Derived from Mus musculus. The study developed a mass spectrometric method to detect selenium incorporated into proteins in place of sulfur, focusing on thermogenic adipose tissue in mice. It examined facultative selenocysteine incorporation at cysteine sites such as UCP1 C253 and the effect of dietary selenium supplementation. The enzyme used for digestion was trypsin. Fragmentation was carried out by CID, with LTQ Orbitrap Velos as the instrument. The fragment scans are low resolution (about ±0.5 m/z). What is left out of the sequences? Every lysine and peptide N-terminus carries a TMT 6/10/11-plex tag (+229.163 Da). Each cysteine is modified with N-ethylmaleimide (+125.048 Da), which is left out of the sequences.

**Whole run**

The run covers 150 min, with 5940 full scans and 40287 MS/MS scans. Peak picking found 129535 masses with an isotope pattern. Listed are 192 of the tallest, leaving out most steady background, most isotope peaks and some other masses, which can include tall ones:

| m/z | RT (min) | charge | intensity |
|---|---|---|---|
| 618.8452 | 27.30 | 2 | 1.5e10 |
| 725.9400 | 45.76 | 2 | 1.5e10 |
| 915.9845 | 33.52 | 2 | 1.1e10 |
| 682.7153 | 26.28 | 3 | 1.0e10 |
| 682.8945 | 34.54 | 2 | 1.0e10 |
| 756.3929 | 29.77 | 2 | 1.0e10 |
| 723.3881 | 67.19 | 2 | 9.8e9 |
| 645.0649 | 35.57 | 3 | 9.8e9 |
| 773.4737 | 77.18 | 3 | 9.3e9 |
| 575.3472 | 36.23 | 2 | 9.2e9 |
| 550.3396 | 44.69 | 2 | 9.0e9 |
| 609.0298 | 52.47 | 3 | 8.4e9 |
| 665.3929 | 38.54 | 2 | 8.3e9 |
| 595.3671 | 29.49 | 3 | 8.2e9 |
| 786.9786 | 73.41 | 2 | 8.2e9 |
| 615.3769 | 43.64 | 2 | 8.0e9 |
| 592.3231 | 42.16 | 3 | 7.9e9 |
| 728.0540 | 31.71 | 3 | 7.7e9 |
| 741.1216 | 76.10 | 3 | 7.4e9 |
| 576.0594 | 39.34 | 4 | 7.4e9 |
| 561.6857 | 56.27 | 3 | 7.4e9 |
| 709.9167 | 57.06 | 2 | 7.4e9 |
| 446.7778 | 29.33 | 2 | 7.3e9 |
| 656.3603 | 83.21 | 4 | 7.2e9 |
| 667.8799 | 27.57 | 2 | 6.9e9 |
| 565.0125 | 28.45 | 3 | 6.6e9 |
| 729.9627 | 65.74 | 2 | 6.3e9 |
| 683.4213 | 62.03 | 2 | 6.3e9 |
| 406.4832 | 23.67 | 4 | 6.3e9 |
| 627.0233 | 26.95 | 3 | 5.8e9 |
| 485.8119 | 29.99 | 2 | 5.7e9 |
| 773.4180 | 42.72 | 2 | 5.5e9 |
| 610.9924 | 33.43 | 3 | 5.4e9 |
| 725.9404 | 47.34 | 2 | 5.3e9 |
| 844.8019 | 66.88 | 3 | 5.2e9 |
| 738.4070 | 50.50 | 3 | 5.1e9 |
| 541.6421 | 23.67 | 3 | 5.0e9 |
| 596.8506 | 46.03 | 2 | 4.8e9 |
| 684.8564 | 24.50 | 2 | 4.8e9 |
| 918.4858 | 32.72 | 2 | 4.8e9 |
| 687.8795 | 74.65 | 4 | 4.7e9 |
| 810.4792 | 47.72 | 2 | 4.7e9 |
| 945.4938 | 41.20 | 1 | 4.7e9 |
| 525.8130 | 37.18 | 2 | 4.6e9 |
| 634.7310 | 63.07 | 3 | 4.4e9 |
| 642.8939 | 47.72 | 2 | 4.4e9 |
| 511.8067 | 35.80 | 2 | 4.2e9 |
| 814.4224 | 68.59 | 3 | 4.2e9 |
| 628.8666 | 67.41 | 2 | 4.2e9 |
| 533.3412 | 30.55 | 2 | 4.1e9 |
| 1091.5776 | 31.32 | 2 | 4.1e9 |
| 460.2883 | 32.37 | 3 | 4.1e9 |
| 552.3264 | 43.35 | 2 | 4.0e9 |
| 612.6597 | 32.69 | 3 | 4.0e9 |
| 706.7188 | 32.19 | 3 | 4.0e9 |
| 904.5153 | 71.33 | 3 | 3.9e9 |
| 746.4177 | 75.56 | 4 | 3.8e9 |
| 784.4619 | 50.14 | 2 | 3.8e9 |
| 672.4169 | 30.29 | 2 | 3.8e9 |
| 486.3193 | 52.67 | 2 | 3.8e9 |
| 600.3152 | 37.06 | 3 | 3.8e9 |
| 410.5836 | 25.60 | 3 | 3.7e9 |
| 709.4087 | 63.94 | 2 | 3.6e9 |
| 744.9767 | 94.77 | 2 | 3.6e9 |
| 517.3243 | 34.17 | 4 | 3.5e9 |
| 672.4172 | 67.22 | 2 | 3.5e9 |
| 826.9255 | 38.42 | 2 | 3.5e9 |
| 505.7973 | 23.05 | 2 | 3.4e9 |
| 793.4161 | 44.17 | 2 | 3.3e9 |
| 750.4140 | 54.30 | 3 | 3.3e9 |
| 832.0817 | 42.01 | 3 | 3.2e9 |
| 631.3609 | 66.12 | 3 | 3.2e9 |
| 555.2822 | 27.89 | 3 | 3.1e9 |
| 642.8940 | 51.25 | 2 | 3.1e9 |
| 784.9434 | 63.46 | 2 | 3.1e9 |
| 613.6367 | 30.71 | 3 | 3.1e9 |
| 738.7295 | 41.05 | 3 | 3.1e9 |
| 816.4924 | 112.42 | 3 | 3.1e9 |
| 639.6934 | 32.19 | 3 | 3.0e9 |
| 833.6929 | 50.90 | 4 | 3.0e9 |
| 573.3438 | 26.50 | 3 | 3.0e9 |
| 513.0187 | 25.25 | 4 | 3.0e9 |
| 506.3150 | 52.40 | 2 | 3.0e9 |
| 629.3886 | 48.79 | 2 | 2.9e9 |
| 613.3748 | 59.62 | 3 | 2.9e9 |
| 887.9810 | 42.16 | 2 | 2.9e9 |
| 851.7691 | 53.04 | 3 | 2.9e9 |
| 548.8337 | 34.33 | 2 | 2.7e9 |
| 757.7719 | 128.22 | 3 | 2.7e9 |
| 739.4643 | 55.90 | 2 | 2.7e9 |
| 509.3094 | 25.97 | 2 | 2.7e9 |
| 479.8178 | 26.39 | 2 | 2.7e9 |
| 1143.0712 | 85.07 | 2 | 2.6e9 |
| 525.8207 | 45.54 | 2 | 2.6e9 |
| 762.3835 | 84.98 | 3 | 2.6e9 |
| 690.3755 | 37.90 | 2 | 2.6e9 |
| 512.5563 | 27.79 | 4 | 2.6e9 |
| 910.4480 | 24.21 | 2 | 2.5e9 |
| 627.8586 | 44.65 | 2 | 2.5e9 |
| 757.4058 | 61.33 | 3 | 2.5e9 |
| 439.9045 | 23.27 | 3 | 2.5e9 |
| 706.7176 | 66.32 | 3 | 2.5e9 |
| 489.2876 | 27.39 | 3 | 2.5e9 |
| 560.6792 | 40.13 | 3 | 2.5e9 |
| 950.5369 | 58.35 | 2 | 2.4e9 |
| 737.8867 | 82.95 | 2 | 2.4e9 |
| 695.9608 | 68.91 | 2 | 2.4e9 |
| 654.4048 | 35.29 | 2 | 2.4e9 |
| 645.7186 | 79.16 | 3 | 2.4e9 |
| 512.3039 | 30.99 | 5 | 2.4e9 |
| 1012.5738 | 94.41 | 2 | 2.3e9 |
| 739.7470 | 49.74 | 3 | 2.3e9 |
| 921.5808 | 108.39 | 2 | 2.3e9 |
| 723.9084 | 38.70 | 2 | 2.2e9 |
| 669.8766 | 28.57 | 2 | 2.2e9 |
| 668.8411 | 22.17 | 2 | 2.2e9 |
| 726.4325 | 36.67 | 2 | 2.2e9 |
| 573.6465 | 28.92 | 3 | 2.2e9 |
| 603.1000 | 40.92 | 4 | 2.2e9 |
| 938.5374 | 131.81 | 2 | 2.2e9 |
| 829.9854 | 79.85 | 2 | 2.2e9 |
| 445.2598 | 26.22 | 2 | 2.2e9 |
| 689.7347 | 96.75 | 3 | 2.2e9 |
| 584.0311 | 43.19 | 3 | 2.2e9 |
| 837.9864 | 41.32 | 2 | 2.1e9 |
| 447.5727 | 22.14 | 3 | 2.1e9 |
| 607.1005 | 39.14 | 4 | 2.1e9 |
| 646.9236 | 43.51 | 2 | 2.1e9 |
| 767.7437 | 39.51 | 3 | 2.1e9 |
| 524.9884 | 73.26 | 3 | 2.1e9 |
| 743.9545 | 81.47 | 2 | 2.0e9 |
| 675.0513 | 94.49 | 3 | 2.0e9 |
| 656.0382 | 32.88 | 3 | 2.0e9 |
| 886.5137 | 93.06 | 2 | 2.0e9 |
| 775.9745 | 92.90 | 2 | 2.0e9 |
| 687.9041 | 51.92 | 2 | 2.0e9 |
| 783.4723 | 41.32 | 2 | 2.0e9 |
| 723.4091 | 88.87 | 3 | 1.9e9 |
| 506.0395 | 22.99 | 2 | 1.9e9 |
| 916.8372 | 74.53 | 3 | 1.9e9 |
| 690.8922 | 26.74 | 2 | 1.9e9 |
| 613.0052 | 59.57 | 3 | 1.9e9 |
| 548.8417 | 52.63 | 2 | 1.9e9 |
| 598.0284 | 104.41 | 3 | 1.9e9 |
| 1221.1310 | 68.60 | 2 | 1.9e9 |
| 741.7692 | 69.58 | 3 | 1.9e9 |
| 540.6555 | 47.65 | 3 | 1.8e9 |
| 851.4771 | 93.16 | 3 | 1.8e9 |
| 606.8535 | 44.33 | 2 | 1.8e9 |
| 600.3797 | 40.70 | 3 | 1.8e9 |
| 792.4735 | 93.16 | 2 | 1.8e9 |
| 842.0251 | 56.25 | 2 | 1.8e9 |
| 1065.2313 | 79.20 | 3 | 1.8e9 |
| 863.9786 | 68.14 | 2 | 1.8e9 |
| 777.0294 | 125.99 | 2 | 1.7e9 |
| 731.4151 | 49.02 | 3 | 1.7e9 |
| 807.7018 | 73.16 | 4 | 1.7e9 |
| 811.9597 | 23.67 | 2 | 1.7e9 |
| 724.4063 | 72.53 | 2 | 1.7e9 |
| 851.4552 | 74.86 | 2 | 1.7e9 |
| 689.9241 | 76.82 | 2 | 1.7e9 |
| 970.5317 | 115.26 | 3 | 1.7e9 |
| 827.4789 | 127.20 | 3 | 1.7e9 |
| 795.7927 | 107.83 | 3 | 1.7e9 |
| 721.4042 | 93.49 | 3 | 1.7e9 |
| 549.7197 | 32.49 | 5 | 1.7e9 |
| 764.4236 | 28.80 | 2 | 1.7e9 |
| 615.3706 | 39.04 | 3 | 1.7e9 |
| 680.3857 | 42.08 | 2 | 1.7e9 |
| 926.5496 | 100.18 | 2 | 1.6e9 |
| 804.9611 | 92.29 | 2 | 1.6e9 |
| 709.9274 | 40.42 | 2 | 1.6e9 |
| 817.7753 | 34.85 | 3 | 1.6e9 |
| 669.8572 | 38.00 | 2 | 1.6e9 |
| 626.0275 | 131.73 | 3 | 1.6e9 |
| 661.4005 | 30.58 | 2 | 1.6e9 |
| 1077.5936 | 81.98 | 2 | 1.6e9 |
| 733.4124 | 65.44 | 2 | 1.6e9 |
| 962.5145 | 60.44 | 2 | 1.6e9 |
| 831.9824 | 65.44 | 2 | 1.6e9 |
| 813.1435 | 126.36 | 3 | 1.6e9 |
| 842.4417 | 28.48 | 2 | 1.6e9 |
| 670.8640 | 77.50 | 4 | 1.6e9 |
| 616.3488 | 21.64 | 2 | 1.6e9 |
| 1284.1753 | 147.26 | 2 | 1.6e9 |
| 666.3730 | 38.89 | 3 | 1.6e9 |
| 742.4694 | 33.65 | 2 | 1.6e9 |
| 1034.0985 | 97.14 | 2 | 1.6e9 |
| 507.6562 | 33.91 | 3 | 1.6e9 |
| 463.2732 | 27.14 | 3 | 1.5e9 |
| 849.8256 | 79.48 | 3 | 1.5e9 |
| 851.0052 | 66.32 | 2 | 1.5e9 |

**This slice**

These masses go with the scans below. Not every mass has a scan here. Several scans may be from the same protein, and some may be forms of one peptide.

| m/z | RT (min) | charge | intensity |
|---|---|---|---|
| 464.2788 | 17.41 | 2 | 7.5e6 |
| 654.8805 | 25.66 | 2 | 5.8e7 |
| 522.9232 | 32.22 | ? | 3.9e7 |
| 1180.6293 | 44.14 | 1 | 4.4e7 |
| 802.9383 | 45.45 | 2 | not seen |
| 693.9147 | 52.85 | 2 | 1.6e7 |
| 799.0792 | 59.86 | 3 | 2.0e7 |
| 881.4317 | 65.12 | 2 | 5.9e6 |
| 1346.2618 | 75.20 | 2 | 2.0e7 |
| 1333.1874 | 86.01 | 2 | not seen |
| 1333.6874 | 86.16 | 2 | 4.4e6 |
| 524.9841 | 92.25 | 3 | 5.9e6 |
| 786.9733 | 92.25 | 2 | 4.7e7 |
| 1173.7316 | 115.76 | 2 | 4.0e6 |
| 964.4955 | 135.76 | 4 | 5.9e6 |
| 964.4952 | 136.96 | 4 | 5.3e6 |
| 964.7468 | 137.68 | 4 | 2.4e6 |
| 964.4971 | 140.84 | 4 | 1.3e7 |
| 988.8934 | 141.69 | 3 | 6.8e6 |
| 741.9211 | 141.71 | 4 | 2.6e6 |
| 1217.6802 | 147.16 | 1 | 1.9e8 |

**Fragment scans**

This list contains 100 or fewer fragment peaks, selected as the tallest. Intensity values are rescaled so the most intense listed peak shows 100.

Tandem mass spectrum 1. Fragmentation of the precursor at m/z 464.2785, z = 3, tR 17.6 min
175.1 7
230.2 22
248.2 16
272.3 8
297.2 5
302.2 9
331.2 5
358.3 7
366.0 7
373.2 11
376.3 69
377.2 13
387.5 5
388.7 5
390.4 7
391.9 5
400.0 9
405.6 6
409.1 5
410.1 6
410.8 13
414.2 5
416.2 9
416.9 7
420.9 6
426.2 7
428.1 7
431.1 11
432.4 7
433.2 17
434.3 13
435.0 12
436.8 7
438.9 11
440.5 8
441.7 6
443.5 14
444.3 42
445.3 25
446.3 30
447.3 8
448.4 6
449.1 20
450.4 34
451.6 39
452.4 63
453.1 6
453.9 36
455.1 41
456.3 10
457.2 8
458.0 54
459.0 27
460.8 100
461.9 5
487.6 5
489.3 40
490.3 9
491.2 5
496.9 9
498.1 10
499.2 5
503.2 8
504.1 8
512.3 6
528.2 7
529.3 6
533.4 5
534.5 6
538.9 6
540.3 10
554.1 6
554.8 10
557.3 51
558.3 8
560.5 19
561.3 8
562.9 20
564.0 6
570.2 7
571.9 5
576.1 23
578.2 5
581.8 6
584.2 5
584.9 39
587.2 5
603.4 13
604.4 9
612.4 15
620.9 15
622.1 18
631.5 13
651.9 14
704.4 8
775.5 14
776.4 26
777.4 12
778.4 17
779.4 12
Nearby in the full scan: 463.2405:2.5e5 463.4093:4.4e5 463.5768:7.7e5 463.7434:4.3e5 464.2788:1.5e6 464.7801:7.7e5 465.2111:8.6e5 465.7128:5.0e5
Peak annotations: -
Best candidate: no confident match

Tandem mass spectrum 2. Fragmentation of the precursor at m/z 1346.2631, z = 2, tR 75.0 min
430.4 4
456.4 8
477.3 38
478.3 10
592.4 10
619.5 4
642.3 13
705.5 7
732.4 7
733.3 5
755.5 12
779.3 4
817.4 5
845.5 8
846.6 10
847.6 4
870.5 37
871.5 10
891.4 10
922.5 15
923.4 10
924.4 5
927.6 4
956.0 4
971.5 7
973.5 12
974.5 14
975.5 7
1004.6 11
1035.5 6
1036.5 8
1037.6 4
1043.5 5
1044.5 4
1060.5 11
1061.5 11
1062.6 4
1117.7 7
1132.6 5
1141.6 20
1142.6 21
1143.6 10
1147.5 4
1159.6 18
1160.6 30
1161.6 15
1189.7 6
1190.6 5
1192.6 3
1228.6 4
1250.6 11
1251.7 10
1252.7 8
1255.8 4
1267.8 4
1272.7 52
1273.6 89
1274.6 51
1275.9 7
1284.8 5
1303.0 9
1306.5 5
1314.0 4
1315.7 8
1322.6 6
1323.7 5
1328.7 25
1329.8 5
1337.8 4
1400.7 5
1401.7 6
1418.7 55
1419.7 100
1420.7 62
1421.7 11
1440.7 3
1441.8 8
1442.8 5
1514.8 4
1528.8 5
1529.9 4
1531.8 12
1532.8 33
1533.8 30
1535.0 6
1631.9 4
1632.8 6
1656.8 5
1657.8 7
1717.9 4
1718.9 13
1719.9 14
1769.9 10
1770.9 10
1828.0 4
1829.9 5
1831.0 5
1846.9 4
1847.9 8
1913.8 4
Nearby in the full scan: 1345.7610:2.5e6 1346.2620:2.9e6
Peak annotations:
m/z 1419.7: y12
m/z 1420.7: y12 M+1
m/z 1272.7: b11
m/z 477.3: y2
m/z 1532.8: y13
m/z 1533.8: y13 M+1
m/z 1142.6: b10-NH3
m/z 1141.6: b10-H2O
m/z 1159.6: b10
m/z 922.5: y7
m/z 1719.9: y15 M+1
m/z 1718.9: y15
m/z 973.5: b8
m/z 1060.5: b9
m/z 923.4: y7 M+1
m/z 592.4: y3
m/z 1251.7: y10
m/z 478.3: y2 M+1
m/z 1143.6: b10-NH3 M+1
m/z 1770.9: b16 M+1
m/z 1769.9: b16
m/z 845.5: b7
m/z 1252.7: y10 M+1
m/z 732.4: b6
m/z 1401.7: y12-H2O
m/z 1322.6: y11
m/z 1035.5: y8
m/z 1323.7: y11 M+1
m/z 817.4: a7
m/z 1656.8: b15
m/z 1831.0: y16-NH3 M+1
m/z 1829.9: y16-NH3
m/z 1043.5: b9-NH3
m/z 1846.9: y16
m/z 1631.9: y14
m/z 1147.5: y9-NH3
m/z 1514.8: y13-H2O
m/z 430.4: b2
m/z 1255.8: b11-NH3
m/z 1044.5: b9-NH3 M+1
m/z 1440.7: b13
Best candidate: TVTSGGIQSVLPASQ(+0.98)LGSSVDTK
Reliability: tentative
Runners-up: TVTSGGIQ(+0.98)SVLPASQLGSSVDTK, doubtful
From: Rab11 family-interacting protein 5 (Rab11fip5, Q8R361)

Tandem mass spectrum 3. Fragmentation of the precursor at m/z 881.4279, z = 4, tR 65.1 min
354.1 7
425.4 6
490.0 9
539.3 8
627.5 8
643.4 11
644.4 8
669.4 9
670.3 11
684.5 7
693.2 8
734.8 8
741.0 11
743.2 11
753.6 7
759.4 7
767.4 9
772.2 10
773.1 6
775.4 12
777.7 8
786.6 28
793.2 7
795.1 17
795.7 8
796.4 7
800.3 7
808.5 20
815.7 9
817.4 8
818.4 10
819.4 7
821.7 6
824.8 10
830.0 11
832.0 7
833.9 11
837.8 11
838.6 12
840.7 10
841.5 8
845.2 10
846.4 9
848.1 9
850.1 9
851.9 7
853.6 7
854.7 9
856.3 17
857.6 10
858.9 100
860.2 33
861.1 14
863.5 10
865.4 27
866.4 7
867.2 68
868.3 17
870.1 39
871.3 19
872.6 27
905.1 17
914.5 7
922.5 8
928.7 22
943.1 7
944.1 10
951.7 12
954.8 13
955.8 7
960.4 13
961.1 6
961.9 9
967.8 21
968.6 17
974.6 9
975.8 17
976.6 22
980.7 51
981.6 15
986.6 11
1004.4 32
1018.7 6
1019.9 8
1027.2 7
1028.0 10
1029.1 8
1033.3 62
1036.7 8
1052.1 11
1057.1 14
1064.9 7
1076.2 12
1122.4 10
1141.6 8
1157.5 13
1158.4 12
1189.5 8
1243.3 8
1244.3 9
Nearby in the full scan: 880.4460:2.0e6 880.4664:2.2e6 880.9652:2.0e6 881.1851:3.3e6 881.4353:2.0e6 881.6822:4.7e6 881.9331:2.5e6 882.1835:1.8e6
Peak annotations: -
Best candidate: no reliable match

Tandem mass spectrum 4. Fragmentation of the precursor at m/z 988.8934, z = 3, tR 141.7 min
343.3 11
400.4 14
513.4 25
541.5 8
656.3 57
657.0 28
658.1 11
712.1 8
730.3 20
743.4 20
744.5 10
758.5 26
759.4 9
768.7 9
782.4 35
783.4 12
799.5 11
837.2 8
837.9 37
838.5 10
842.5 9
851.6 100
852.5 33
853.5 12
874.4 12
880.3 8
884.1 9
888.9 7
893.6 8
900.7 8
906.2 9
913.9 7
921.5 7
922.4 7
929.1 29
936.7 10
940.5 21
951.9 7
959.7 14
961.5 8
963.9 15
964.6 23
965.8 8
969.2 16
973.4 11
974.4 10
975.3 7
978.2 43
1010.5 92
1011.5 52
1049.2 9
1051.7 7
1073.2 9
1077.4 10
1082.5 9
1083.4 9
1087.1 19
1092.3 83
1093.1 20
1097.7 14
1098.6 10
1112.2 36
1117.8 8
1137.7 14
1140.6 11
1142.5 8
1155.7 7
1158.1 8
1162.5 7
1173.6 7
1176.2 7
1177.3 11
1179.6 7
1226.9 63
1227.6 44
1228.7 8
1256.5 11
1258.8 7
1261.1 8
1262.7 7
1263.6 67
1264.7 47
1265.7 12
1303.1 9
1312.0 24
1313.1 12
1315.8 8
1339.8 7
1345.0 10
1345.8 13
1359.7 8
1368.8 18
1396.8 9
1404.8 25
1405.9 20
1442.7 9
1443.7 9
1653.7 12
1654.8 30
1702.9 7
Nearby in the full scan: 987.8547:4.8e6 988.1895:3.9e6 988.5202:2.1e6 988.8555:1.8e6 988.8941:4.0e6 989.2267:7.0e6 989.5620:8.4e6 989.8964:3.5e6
Peak annotations:
m/z 851.6: b12²⁺
m/z 1010.5: y10
m/z 1092.3: y19²⁺
m/z 1263.6: y13
m/z 1226.9: y22²⁺
m/z 656.3: b9²⁺
m/z 1011.5: y10 M+1
m/z 1264.7: y13 M+1
m/z 978.2: b15²⁺
m/z 782.4: b6
m/z 758.5: b11²⁺
m/z 513.4: b3
m/z 1312.0: y24²⁺
m/z 743.4: y7
m/z 969.2: b15-H2O²⁺
m/z 783.4: b6 M+1
m/z 1140.6: y20-H2O²⁺
m/z 343.3: b1
m/z 838.5: y8-H2O
m/z 744.5: y7 M+1
m/z 842.5: b12-H2O²⁺
m/z 1262.7: b21²⁺
Best candidate: IGIPGDKGDFGWPGVPGLPGFPGIR
Reliability: confident
Runners-up: none close
From: Collagen alpha-2(IV) chain (Col4a2, P08122)

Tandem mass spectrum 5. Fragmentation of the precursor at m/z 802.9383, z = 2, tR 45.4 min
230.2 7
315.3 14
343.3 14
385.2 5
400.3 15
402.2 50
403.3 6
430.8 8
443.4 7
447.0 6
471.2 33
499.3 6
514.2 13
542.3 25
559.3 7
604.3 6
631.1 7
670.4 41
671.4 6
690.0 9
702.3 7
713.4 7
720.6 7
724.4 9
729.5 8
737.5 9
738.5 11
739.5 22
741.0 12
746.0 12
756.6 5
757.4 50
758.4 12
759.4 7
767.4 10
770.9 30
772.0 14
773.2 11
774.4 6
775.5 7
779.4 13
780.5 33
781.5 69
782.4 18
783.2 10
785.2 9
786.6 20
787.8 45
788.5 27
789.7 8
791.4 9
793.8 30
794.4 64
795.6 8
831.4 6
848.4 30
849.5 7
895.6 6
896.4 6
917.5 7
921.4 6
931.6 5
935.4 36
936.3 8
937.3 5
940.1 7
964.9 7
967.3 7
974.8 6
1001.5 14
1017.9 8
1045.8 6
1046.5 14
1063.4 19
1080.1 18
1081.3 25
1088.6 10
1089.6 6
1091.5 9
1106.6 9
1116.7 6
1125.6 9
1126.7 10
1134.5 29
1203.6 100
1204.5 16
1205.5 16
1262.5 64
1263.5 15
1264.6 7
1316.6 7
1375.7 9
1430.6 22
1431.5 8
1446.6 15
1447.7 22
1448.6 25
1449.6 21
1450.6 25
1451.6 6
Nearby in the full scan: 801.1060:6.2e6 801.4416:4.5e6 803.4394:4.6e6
Peak annotations:
m/z 1203.6: b10
m/z 1262.5: y12
m/z 757.4: b6
m/z 402.2: y3
m/z 670.4: b5
m/z 935.4: y8
m/z 471.2: b3
m/z 793.8: prec-H2O²⁺
m/z 848.4: y7
m/z 1134.5: y10
m/z 542.3: b4
m/z 1430.6: b12
m/z 1063.4: y9
m/z 1205.5: y11
m/z 1204.5: b10 M+1
m/z 1263.5: y12 M+1
m/z 400.3: b2
m/z 1001.5: b8
m/z 315.3: a1
m/z 343.3: b1
m/z 514.2: a4
m/z 758.4: b6 M+1
m/z 1088.6: b9
m/z 936.3: y8 M+1
m/z 1431.5: b12 M+1
m/z 443.4: a3
m/z 1316.6: b11
m/z 917.5: y8-H2O
m/z 849.5: y7 M+1
m/z 671.4: b5 M+1
m/z 403.3: y3 M+1
m/z 499.3: y4-H2O
m/z 604.3: y5
m/z 1089.6: b9 M+1
m/z 831.4: y7-NH3
m/z 385.2: y3-NH3
Best candidate: LGAAQSPFSDLNR
Reliability: confident
Runners-up: none close
From: Protein FAM241B (Fam241b, Q9D882)

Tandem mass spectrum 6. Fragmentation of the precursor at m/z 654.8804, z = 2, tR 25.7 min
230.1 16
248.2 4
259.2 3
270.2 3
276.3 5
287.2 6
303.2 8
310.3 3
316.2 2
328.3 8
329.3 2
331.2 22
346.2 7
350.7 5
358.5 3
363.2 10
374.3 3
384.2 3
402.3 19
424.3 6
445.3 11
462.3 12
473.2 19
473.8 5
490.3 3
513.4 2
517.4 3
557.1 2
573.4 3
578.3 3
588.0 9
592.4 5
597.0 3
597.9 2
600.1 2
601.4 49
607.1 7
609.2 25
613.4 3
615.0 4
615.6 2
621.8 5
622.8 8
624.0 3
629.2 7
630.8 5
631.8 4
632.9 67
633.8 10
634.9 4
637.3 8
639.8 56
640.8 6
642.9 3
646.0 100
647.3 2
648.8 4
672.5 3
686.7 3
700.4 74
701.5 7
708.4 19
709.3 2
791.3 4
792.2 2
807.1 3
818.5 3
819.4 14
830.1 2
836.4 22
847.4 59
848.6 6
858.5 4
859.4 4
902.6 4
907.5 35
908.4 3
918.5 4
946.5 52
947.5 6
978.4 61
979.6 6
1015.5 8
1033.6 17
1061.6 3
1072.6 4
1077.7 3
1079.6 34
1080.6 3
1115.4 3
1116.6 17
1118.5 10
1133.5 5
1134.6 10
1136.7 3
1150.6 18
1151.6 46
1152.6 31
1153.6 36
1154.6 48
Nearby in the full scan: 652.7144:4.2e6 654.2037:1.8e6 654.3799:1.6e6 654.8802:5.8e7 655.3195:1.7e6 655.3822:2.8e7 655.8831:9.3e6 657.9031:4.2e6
Peak annotations:
m/z 646.0: prec-H2O²⁺
m/z 700.4: b5
m/z 978.4: y9
m/z 847.4: b6
m/z 946.5: b7
m/z 601.4: b4
m/z 907.5: y8
m/z 609.2: y5
m/z 836.4: y7
m/z 331.2: b1
m/z 708.4: y6
m/z 402.3: b2
m/z 473.2: b3
m/z 1033.6: b8
m/z 1116.6: b9-H2O
m/z 819.4: y7-NH3 or a6
m/z 462.3: y4
m/z 445.3: a3
m/z 1134.6: b9
m/z 363.2: y3
m/z 303.2: a1
m/z 1015.5: b8-H2O
m/z 701.5: b5 M+1
m/z 979.6: y9 M+1
m/z 848.6: b6 M+1
m/z 947.5: b7 M+1
m/z 276.3: y2
m/z 918.5: a7
m/z 374.3: a2
m/z 908.4: y8 M+1
m/z 384.2: b2-H2O
m/z 573.4: a4
m/z 818.5: y7-H2O
m/z 709.3: y6 M+1
Best candidate: TAAQVFVSTR
Reliability: confident
Runners-up: none close
From: Dimethylaniline monooxygenase [N-oxide-forming] 2 (Fmo2, Q8K2I3)

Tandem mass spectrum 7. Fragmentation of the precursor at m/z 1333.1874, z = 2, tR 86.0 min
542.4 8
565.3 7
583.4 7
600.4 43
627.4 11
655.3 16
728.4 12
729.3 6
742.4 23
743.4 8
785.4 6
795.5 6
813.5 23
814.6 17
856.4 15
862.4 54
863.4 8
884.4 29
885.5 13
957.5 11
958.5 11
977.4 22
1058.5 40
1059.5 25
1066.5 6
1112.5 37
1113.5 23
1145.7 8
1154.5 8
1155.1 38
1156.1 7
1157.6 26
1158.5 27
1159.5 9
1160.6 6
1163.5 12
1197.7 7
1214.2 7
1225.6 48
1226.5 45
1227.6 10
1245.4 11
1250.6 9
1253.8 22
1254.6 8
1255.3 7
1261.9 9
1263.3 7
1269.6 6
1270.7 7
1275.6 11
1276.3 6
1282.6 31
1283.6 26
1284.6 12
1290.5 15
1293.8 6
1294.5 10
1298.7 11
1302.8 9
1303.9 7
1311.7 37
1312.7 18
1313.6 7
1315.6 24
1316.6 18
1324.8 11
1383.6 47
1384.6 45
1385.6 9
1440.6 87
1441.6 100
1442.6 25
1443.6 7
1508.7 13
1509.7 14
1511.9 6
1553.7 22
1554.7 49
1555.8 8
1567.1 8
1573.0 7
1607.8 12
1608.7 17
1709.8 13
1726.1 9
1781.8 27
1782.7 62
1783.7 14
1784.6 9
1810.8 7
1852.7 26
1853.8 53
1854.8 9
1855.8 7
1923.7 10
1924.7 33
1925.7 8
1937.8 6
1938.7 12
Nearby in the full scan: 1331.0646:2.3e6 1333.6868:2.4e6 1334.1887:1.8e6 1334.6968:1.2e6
Peak annotations:
m/z 1440.6: y13
m/z 1225.6: b9
m/z 1383.6: y12
m/z 1384.6: y12 M+1
m/z 1226.5: b9 M+1
m/z 1058.5: y9
m/z 1112.5: b8
m/z 1282.6: b10
m/z 884.4: b7
m/z 1781.8: y15
m/z 1283.6: b10 M+1
m/z 1157.6: y10
m/z 1852.7: y16
m/z 1059.5: y9 M+1
m/z 1113.5: b8 M+1
m/z 742.4: b5
m/z 813.5: b6
m/z 1553.7: y14
m/z 655.3: b4
m/z 856.4: y7
m/z 1509.7: b12 M+1
m/z 1508.7: b12
m/z 885.5: b7 M+1
m/z 1607.8: b13
m/z 728.4: y6
m/z 957.5: y8
m/z 627.4: a4
m/z 1923.7: y17
m/z 743.4: b5 M+1
m/z 1254.6: a10
m/z 1145.7: y21-H2O²⁺
m/z 1154.5: y21²⁺
m/z 542.4: b3
m/z 565.3: y5
m/z 1197.7: a9
m/z 729.3: y6 M+1
m/z 1937.8: b16
m/z 1269.6: y11-NH3
m/z 785.4: a6
m/z 795.5: b6-H2O
Best candidate: QPSLSAACLGPEVTTQYGGLYR
Reliability: confident
Runners-up: none close
From: Acylamino-acid-releasing enzyme (Apeh, Q8R146)

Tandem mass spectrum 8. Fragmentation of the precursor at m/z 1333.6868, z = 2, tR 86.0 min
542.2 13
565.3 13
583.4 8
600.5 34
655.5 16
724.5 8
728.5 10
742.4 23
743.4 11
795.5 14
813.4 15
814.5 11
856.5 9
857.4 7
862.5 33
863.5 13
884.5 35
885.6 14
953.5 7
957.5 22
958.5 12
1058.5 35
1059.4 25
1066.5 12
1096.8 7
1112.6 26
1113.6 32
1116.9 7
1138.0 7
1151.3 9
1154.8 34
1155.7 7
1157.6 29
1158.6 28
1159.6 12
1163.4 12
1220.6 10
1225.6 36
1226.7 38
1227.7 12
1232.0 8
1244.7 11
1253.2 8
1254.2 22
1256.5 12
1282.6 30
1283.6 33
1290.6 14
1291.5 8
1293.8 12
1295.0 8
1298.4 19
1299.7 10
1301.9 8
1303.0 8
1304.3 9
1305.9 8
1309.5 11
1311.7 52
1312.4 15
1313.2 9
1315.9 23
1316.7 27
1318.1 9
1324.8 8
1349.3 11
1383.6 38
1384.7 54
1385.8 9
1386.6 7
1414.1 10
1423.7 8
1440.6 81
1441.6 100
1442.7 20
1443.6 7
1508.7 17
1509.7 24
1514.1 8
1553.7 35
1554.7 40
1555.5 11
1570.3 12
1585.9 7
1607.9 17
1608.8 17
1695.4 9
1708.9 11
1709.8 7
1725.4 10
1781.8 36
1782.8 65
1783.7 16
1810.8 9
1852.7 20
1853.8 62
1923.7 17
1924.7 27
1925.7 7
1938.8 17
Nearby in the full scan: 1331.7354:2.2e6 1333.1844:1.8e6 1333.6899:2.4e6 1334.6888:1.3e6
Peak annotations:
m/z 1440.6: y13
m/z 1554.7: y14 M+1
m/z 1383.6: y12
m/z 1225.6: b9
m/z 1781.8: y15
m/z 1553.7: y14
m/z 884.5: b7
m/z 1058.5: y9
m/z 1154.8: y21²⁺
m/z 1282.6: b10
m/z 1157.6: y10
m/z 1112.6: b8
m/z 1059.4: y9 M+1
m/z 742.4: b5
m/z 957.5: y8
m/z 1607.9: b13
m/z 1608.8: b13 M+1
m/z 1508.7: b12
m/z 813.4: b6
m/z 795.5: b6-H2O
m/z 885.6: b7 M+1
m/z 542.2: b3
m/z 565.3: y5
m/z 958.5: y8 M+1
m/z 743.4: b5 M+1
m/z 1708.9: b14
m/z 728.5: y6
m/z 856.5: y7 or a7
m/z 724.5: b5-H2O
m/z 953.5: y17-H2O²⁺
m/z 1709.8: b14 M+1
Best candidate: QPSLSAACLGPEVTTQYGGLYR selected as M+1
Reliability: confident
Runners-up: none close
From: Acylamino-acid-releasing enzyme (Apeh, Q8R146)

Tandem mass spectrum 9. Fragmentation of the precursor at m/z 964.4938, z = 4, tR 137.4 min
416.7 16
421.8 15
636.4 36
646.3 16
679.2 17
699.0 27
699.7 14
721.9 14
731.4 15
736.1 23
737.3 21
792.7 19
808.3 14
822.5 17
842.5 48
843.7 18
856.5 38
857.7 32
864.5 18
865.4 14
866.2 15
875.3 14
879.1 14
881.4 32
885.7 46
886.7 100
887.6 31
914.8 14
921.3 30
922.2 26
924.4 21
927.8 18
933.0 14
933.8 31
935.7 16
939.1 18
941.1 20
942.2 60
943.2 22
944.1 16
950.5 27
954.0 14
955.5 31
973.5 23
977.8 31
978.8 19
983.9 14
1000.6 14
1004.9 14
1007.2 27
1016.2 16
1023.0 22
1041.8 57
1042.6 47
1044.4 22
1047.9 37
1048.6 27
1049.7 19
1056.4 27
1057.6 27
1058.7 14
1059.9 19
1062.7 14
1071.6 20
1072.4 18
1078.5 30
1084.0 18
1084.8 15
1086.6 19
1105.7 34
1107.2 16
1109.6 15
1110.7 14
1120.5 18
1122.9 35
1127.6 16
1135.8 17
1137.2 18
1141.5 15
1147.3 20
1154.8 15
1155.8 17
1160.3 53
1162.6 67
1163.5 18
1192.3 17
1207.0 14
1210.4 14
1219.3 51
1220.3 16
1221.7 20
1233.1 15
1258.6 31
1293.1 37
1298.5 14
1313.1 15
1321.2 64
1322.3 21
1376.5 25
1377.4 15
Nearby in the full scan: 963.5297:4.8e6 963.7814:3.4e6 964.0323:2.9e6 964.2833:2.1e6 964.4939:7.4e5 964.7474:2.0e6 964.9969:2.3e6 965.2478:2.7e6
Peak annotations:
m/z 1162.6: y17²⁺
m/z 1321.2: y20²⁺
m/z 1219.3: y18²⁺
m/z 842.5: b6
m/z 1047.9: y15²⁺
m/z 1293.1: y19²⁺
m/z 1105.7: y16²⁺
m/z 881.4: y20³⁺ or b14²⁺
m/z 933.8: b21³⁺
m/z 1056.4: y8
m/z 973.5: b7
m/z 1086.6: b8
Best candidate: AVSPEEMLQGFLNN(+0.98)NSHLDKDCGELILQR
Reliability: tentative
Runners-up: AVSPEEMLQGFLNNN(+0.98)SHLDKDCGELILQR, doubtful; AVSPEEMLQGFLNNNSHLDKDCGELILQ(+0.98)R, doubtful; AVSPEEMLQGFLN(+0.98)NNSHLDKDCGELILQR, doubtful
The site of the modification is ambiguous.
From: Serine hydrolase-like protein (Serhl, Q9EPB5)

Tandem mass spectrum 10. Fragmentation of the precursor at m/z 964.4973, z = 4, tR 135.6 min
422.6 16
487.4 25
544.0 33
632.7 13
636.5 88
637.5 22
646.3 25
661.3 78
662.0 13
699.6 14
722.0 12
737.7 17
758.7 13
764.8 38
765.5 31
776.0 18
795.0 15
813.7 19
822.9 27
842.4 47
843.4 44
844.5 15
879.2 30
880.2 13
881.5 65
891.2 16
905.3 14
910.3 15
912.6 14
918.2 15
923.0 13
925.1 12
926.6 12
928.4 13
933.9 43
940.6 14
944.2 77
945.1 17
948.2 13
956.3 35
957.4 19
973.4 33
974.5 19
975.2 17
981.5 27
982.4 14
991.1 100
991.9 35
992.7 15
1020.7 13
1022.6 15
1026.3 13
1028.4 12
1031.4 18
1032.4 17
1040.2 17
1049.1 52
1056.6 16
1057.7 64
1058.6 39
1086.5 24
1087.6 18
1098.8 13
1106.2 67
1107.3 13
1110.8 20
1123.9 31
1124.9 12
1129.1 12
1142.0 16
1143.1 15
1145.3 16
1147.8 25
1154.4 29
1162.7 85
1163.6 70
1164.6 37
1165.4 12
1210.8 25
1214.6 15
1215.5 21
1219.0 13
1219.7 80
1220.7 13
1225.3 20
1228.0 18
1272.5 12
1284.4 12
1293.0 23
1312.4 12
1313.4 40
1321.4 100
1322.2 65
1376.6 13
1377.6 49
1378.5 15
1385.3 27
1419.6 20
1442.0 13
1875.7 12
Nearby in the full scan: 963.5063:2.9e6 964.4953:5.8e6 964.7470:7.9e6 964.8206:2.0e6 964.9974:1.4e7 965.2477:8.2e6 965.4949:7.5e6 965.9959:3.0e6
Peak annotations:
m/z 1321.4: y20²⁺
m/z 1162.7: y17²⁺
m/z 661.3: y14³⁺
m/z 1106.2: b18²⁺
m/z 881.5: y20³⁺
m/z 1057.7: y8
m/z 842.4: b6
m/z 933.9: b21³⁺
m/z 1058.6: y8 M+1
m/z 973.4: b7
m/z 1123.9: y26³⁺
m/z 981.5: b16²⁺
m/z 822.9: y11²⁺
m/z 1385.3: y21²⁺
m/z 487.4: b3 or b7²⁺
m/z 1086.5: b8
m/z 1293.0: y19²⁺
m/z 974.5: b7 M+1
m/z 1087.6: b8 M+1
m/z 737.7: y16³⁺
m/z 1214.6: b9
m/z 699.6: y15³⁺
m/z 948.2: y13²⁺
m/z 1219.0: y18²⁺
m/z 1442.0: y22²⁺
Best candidate: AVSPEEMLQGFLNNNSHLDKDCGELILQ(+0.98)R
Reliability: leaning
Runners-up: AVSPEEMLQGFLNNN(+0.98)SHLDKDCGELILQR, doubtful; AVSPEEMLQGFLN(+0.98)NNSHLDKDCGELILQR, doubtful
The site of the modification is ambiguous.
From: Serine hydrolase-like protein (Serhl, Q9EPB5), if the peptide is right

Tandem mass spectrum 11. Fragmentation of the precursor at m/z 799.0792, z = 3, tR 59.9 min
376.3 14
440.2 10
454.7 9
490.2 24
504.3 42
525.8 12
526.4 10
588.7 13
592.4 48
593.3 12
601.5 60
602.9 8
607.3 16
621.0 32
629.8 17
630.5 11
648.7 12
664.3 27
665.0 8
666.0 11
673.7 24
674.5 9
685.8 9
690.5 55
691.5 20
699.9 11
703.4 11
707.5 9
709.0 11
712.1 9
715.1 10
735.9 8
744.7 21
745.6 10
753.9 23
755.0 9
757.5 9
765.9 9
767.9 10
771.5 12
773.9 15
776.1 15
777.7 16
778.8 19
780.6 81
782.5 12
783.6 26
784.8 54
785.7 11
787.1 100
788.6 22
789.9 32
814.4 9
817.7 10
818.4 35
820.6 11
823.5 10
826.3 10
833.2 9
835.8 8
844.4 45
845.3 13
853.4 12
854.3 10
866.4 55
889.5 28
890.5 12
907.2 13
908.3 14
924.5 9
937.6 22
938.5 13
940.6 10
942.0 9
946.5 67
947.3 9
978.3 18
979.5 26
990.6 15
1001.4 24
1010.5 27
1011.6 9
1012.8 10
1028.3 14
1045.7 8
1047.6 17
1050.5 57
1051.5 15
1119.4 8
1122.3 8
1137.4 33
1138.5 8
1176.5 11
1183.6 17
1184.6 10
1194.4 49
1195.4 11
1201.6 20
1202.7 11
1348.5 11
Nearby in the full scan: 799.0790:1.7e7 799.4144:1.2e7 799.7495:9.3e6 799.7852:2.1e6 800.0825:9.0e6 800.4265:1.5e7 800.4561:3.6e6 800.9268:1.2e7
Peak annotations:
m/z 780.6: b15-H2O²⁺
m/z 946.5: b17²⁺
m/z 601.5: y9²⁺
m/z 1050.5: b8
m/z 690.5: y3
m/z 1194.4: b10
m/z 844.4: b16-H2O²⁺
m/z 504.3: y2
m/z 818.4: y4
m/z 1137.4: b9
m/z 889.5: y5
m/z 1010.5: b18²⁺ or y18²⁺
m/z 979.5: b7
m/z 490.2: b2-H2O or b7²⁺
m/z 673.7: y11²⁺
m/z 753.9: b14²⁺
m/z 744.7: y13²⁺ or b14-H2O²⁺
m/z 1201.6: y9
m/z 691.5: y3 M+1
m/z 629.8: y10²⁺
m/z 1047.6: y7
m/z 607.3: b3
m/z 1051.5: b8 M+1
m/z 990.6: y6
m/z 376.3: y1
m/z 908.3: b6
m/z 853.4: b16²⁺
m/z 890.5: y5 M+1
m/z 1195.4: b10 M+1
m/z 1202.7: y9 M+1
m/z 703.4: b13²⁺
m/z 709.0: y12²⁺
m/z 1348.5: b12
m/z 1138.5: b9 M+1
m/z 1119.4: b9-H2O
Best candidate: FMVADDAASGPGGTAQWQK
Reliability: confident
Runners-up: none close
From: SH2B adapter protein 2 (Sh2b2, Q9JID9)

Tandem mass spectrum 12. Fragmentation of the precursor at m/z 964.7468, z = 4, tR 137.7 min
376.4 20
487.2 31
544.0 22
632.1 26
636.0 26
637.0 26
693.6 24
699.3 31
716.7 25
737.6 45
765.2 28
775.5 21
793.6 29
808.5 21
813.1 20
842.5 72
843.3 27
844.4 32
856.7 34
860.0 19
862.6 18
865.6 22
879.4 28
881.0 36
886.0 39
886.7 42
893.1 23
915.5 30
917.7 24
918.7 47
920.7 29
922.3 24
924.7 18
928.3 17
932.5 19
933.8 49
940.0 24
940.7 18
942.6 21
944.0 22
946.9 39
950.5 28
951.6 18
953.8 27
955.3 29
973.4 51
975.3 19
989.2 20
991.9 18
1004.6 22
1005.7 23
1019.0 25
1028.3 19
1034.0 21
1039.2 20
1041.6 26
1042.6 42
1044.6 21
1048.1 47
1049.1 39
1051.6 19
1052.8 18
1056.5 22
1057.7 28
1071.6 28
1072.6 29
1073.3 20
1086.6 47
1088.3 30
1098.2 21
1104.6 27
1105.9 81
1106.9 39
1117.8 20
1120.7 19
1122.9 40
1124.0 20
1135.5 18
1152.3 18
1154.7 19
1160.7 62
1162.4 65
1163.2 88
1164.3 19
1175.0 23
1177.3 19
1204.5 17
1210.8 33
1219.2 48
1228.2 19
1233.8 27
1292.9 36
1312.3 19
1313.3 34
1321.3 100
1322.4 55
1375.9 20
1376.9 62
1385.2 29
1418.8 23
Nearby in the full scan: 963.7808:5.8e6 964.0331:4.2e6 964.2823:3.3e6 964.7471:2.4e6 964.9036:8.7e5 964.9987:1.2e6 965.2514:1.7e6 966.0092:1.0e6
Peak annotations:
m/z 1321.3: y20²⁺
m/z 1105.9: y16²⁺
m/z 842.5: b6
m/z 1162.4: y17²⁺
m/z 973.4: b7
m/z 1219.2: y18²⁺
m/z 1048.1: y15²⁺
m/z 1086.6: b8
m/z 737.6: y16³⁺
m/z 881.0: b14²⁺
m/z 1292.9: y19²⁺
m/z 699.3: y15³⁺
m/z 487.2: b3
m/z 1385.2: y21²⁺
m/z 765.2: y10²⁺
m/z 843.3: b6 M+1
m/z 1418.8: b11
m/z 1056.5: y8
Best candidate: AVSPEEMLQGFLNN(+0.98)NSHLDKDCGELILQR selected as M+1
Reliability: leaning
Runners-up: AVSPEEMLQGFLN(+0.98)NNSHLDKDCGELILQR selected as M+1, doubtful
From: Serine hydrolase-like protein (Serhl, Q9EPB5)

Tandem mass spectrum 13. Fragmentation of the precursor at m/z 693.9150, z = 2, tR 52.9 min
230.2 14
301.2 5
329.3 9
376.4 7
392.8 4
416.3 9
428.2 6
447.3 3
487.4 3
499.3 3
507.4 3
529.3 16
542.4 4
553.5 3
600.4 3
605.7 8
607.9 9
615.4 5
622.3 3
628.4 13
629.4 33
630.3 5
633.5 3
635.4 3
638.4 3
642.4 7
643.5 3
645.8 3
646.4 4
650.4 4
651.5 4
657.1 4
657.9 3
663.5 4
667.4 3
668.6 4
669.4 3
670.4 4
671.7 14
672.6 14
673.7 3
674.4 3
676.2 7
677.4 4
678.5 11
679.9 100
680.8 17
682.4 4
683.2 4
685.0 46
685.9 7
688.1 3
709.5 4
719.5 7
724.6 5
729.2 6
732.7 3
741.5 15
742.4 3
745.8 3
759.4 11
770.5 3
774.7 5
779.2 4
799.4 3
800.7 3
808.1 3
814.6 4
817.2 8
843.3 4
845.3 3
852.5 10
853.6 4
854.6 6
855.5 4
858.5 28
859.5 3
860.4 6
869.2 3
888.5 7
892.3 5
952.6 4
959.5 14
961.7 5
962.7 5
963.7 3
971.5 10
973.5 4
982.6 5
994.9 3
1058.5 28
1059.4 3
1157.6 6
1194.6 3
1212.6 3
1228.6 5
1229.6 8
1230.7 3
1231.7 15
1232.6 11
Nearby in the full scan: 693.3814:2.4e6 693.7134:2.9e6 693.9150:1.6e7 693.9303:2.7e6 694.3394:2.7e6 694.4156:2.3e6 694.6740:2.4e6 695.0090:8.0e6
Peak annotations:
m/z 685.0: prec-H2O²⁺
m/z 629.4: y5-NH3
m/z 1058.5: y9
m/z 741.5: b5
m/z 959.5: y8
m/z 628.4: b4
m/z 759.4: y6
m/z 329.3: b1
m/z 888.5: y7
m/z 854.6: b6
m/z 428.2: b2
m/z 301.2: a1
m/z 982.6: b7
m/z 630.3: y5-NH3 M+1
m/z 646.4: y5
m/z 855.5: b6 M+1
m/z 499.3: b3
m/z 1194.6: b9-H2O
m/z 600.4: a4
m/z 1059.4: y9 M+1
m/z 1212.6: b9
Best candidate: VVAELLQTER
Reliability: confident
Runners-up: none close
From: Dynamin-binding protein (Dnmbp, Q6TXD4)

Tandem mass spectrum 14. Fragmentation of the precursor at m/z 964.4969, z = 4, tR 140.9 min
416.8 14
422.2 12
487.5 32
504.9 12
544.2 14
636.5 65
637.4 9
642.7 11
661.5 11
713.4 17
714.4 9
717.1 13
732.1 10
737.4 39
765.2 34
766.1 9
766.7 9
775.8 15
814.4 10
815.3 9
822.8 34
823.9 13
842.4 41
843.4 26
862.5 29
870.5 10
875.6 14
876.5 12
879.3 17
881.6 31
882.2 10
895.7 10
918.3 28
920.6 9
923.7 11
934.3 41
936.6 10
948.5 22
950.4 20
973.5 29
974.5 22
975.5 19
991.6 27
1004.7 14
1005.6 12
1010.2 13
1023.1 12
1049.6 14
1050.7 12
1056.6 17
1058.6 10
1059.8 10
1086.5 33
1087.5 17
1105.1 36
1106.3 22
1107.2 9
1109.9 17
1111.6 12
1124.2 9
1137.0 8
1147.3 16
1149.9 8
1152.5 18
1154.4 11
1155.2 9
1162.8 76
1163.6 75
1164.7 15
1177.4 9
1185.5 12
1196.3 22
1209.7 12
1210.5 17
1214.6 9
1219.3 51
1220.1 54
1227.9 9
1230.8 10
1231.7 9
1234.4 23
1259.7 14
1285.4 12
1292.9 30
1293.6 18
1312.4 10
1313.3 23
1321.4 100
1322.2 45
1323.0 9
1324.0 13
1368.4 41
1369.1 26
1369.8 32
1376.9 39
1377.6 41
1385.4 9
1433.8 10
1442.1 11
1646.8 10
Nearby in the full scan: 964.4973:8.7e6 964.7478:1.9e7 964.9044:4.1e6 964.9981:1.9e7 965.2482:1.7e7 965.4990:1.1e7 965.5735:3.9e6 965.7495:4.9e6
Peak annotations:
m/z 1321.4: y20²⁺
m/z 1162.8: y17²⁺
m/z 636.5: b10²⁺
m/z 1219.3: y18²⁺
m/z 842.4: b6
m/z 737.4: y16³⁺
m/z 1105.1: y16²⁺
m/z 765.2: y10²⁺
m/z 1086.5: b8
m/z 487.5: b3 or b7²⁺
m/z 1292.9: y19²⁺
m/z 973.5: b7
m/z 843.4: b6 M+1
m/z 974.5: b7 M+1
m/z 1056.6: y8
m/z 1087.5: b8 M+1
m/z 713.4: b5
m/z 1442.1: y22²⁺
m/z 1646.8: b13
m/z 1214.6: b9
m/z 1385.4: y21²⁺
m/z 714.4: b5 M+1
Best candidate: AVSPEEMLQGFLN(+0.98)NNSHLDKDCGELILQR
Reliability: leaning
Runners-up: AVSPEEMLQGFLNNNSHLDKDCGELILQ(+0.98)R, doubtful
The site of the modification is ambiguous.
From: Serine hydrolase-like protein (Serhl, Q9EPB5)

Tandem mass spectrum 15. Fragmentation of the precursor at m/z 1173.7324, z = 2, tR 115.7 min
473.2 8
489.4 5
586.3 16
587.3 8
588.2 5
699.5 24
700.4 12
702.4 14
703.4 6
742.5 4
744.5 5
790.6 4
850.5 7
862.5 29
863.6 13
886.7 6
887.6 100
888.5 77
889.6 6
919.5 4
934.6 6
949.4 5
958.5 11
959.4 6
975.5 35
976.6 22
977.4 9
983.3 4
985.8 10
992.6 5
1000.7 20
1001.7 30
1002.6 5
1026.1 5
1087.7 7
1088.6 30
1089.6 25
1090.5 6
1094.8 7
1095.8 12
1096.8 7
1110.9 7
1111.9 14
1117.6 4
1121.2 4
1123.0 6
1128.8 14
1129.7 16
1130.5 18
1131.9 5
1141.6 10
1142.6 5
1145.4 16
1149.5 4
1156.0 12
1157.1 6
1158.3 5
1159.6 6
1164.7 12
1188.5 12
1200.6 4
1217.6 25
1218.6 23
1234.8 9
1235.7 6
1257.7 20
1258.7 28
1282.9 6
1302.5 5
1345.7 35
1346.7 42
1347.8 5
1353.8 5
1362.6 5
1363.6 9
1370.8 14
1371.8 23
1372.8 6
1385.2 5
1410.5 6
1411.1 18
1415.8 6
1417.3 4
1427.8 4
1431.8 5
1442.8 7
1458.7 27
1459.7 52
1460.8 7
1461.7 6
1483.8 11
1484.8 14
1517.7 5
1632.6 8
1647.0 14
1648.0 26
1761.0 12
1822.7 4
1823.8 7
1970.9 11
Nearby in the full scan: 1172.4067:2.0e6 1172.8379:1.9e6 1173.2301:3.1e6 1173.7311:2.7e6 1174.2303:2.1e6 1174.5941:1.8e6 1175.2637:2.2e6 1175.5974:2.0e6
Peak annotations:
m/z 887.6: y4
m/z 1345.7: b9
m/z 975.5: b6
m/z 1088.6: b7
m/z 862.5: b5
m/z 1458.7: b10
m/z 1217.6: b8
m/z 1089.6: b7 M+1
m/z 699.5: b4
m/z 1218.6: b8 M+1
m/z 976.6: b6 M+1
m/z 1257.7: y7
m/z 1000.7: y5
m/z 586.3: b3
m/z 1128.8: y6
m/z 1647.0: y10
m/z 1370.8: y8
m/z 863.6: b5 M+1
m/z 700.4: b4 M+1
m/z 958.5: b6-NH3
m/z 1483.8: y9
m/z 985.8: b13²⁺
m/z 473.2: b2
m/z 587.3: b3 M+1
m/z 959.4: b6-NH3 M+1
m/z 1353.8: y8-NH3
m/z 790.6: y3
m/z 742.5: y9²⁺
m/z 1200.6: b8-NH3
Best candidate: DQLIYLLEQLPGKK selected as M+1
Reliability: confident
Runners-up: none close
From: Vacuolar protein sorting-associated protein 33B (Vps33b, P59016)

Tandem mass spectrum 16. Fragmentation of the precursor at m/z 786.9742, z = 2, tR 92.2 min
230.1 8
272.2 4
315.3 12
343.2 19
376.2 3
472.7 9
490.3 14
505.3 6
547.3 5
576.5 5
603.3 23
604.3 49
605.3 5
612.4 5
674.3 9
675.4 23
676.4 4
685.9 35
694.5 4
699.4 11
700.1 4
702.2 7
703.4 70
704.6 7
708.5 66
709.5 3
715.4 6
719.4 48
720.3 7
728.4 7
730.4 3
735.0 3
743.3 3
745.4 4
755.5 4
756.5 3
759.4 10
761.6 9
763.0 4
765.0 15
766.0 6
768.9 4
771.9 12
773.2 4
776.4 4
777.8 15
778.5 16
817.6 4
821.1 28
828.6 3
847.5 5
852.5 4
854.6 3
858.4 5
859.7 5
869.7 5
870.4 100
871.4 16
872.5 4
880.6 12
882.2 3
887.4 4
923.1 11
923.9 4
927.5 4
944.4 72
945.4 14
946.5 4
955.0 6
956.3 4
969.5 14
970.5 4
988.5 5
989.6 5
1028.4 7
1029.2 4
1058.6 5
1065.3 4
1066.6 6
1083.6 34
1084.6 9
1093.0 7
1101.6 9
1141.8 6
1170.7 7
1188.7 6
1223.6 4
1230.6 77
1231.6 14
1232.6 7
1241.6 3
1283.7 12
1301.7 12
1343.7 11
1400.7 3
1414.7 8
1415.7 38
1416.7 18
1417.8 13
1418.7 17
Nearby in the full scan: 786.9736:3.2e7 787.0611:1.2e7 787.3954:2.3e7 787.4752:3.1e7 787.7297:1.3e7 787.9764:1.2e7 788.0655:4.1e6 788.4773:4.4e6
Peak annotations:
m/z 870.4: y8
m/z 1230.6: y11
m/z 703.4: b4
m/z 604.3: b3
m/z 1083.6: y10
m/z 675.4: a4
m/z 343.2: b1
m/z 871.4: y8 M+1
m/z 777.8: prec-H2O²⁺
m/z 490.3: b2
m/z 969.5: y9
m/z 1231.6: y11 M+1
m/z 315.3: a1
m/z 1301.7: b10
m/z 1283.7: b10-H2O
m/z 1101.6: b8
m/z 1170.7: b9-H2O
m/z 704.6: b4 M+1
m/z 1188.7: b9
m/z 1066.6: y10-NH3
m/z 605.3: b3 M+1
m/z 576.5: a3
m/z 988.5: b7
m/z 755.5: y7-H2O
m/z 852.5: y8-H2O
m/z 272.2: y2
Best candidate: IFNVPSTLSLPR
Reliability: confident
Runners-up: none close
From: Matrix metalloproteinase-19 (Mmp19, Q9JHI0)

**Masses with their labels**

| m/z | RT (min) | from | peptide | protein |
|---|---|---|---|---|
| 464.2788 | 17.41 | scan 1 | unknown | - |
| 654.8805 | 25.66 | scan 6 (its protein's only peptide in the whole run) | TAAQVFVSTR | Fmo2 (rests on one peptide) |
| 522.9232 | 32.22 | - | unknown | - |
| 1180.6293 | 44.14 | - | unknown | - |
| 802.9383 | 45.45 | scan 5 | LGAAQSPFSDLNR | Fam241b |
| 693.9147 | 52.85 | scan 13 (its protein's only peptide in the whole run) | VVAELLQTER | Dnmbp (rests on one peptide) |
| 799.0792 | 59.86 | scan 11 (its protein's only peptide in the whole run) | FMVADDAASGPGGTAQWQK | Sh2b2 (rests on one peptide) |
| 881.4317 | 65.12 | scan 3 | unknown | - |
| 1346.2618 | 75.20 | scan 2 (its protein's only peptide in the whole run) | TVTSGGIQSVLPASQ(+0.98)LGSSVDTK (uncertain) | Rab11fip5 (rests on one peptide) |
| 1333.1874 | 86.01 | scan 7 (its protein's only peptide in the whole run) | QPSLSAACLGPEVTTQYGGLYR | Apeh (rests on one peptide) |
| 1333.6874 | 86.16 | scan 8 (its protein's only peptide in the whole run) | QPSLSAACLGPEVTTQYGGLYR selected as M+1 | Apeh (rests on one peptide) |
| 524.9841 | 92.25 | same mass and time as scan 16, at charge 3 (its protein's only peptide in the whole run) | IFNVPSTLSLPR | Mmp19 (rests on one peptide) |
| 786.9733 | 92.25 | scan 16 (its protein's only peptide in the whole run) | IFNVPSTLSLPR | Mmp19 (rests on one peptide) |
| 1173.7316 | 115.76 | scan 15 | DQLIYLLEQLPGKK selected as M+1 | Vps33b |
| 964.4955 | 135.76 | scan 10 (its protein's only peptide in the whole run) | AVSPEEMLQGFLNNNSHLDKDCGELILQ(+0.98)R (uncertain) | Serhl, if the peptide is right (rests on one peptide) |
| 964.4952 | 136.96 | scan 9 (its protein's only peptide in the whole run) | AVSPEEMLQGFLNN(+0.98)NSHLDKDCGELILQR (site uncertain) | Serhl (rests on one peptide) |
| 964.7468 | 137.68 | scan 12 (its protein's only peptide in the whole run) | AVSPEEMLQGFLNN(+0.98)NSHLDKDCGELILQR selected as M+1 (uncertain) | Serhl (rests on one peptide) |
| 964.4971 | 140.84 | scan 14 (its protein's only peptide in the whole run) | AVSPEEMLQGFLN(+0.98)NNSHLDKDCGELILQR (site uncertain) | Serhl (rests on one peptide) |
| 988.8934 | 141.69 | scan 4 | IGIPGDKGDFGWPGVPGLPGFPGIR | Col4a2 |
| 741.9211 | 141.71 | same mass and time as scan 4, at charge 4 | IGIPGDKGDFGWPGVPGLPGFPGIR | Col4a2 |
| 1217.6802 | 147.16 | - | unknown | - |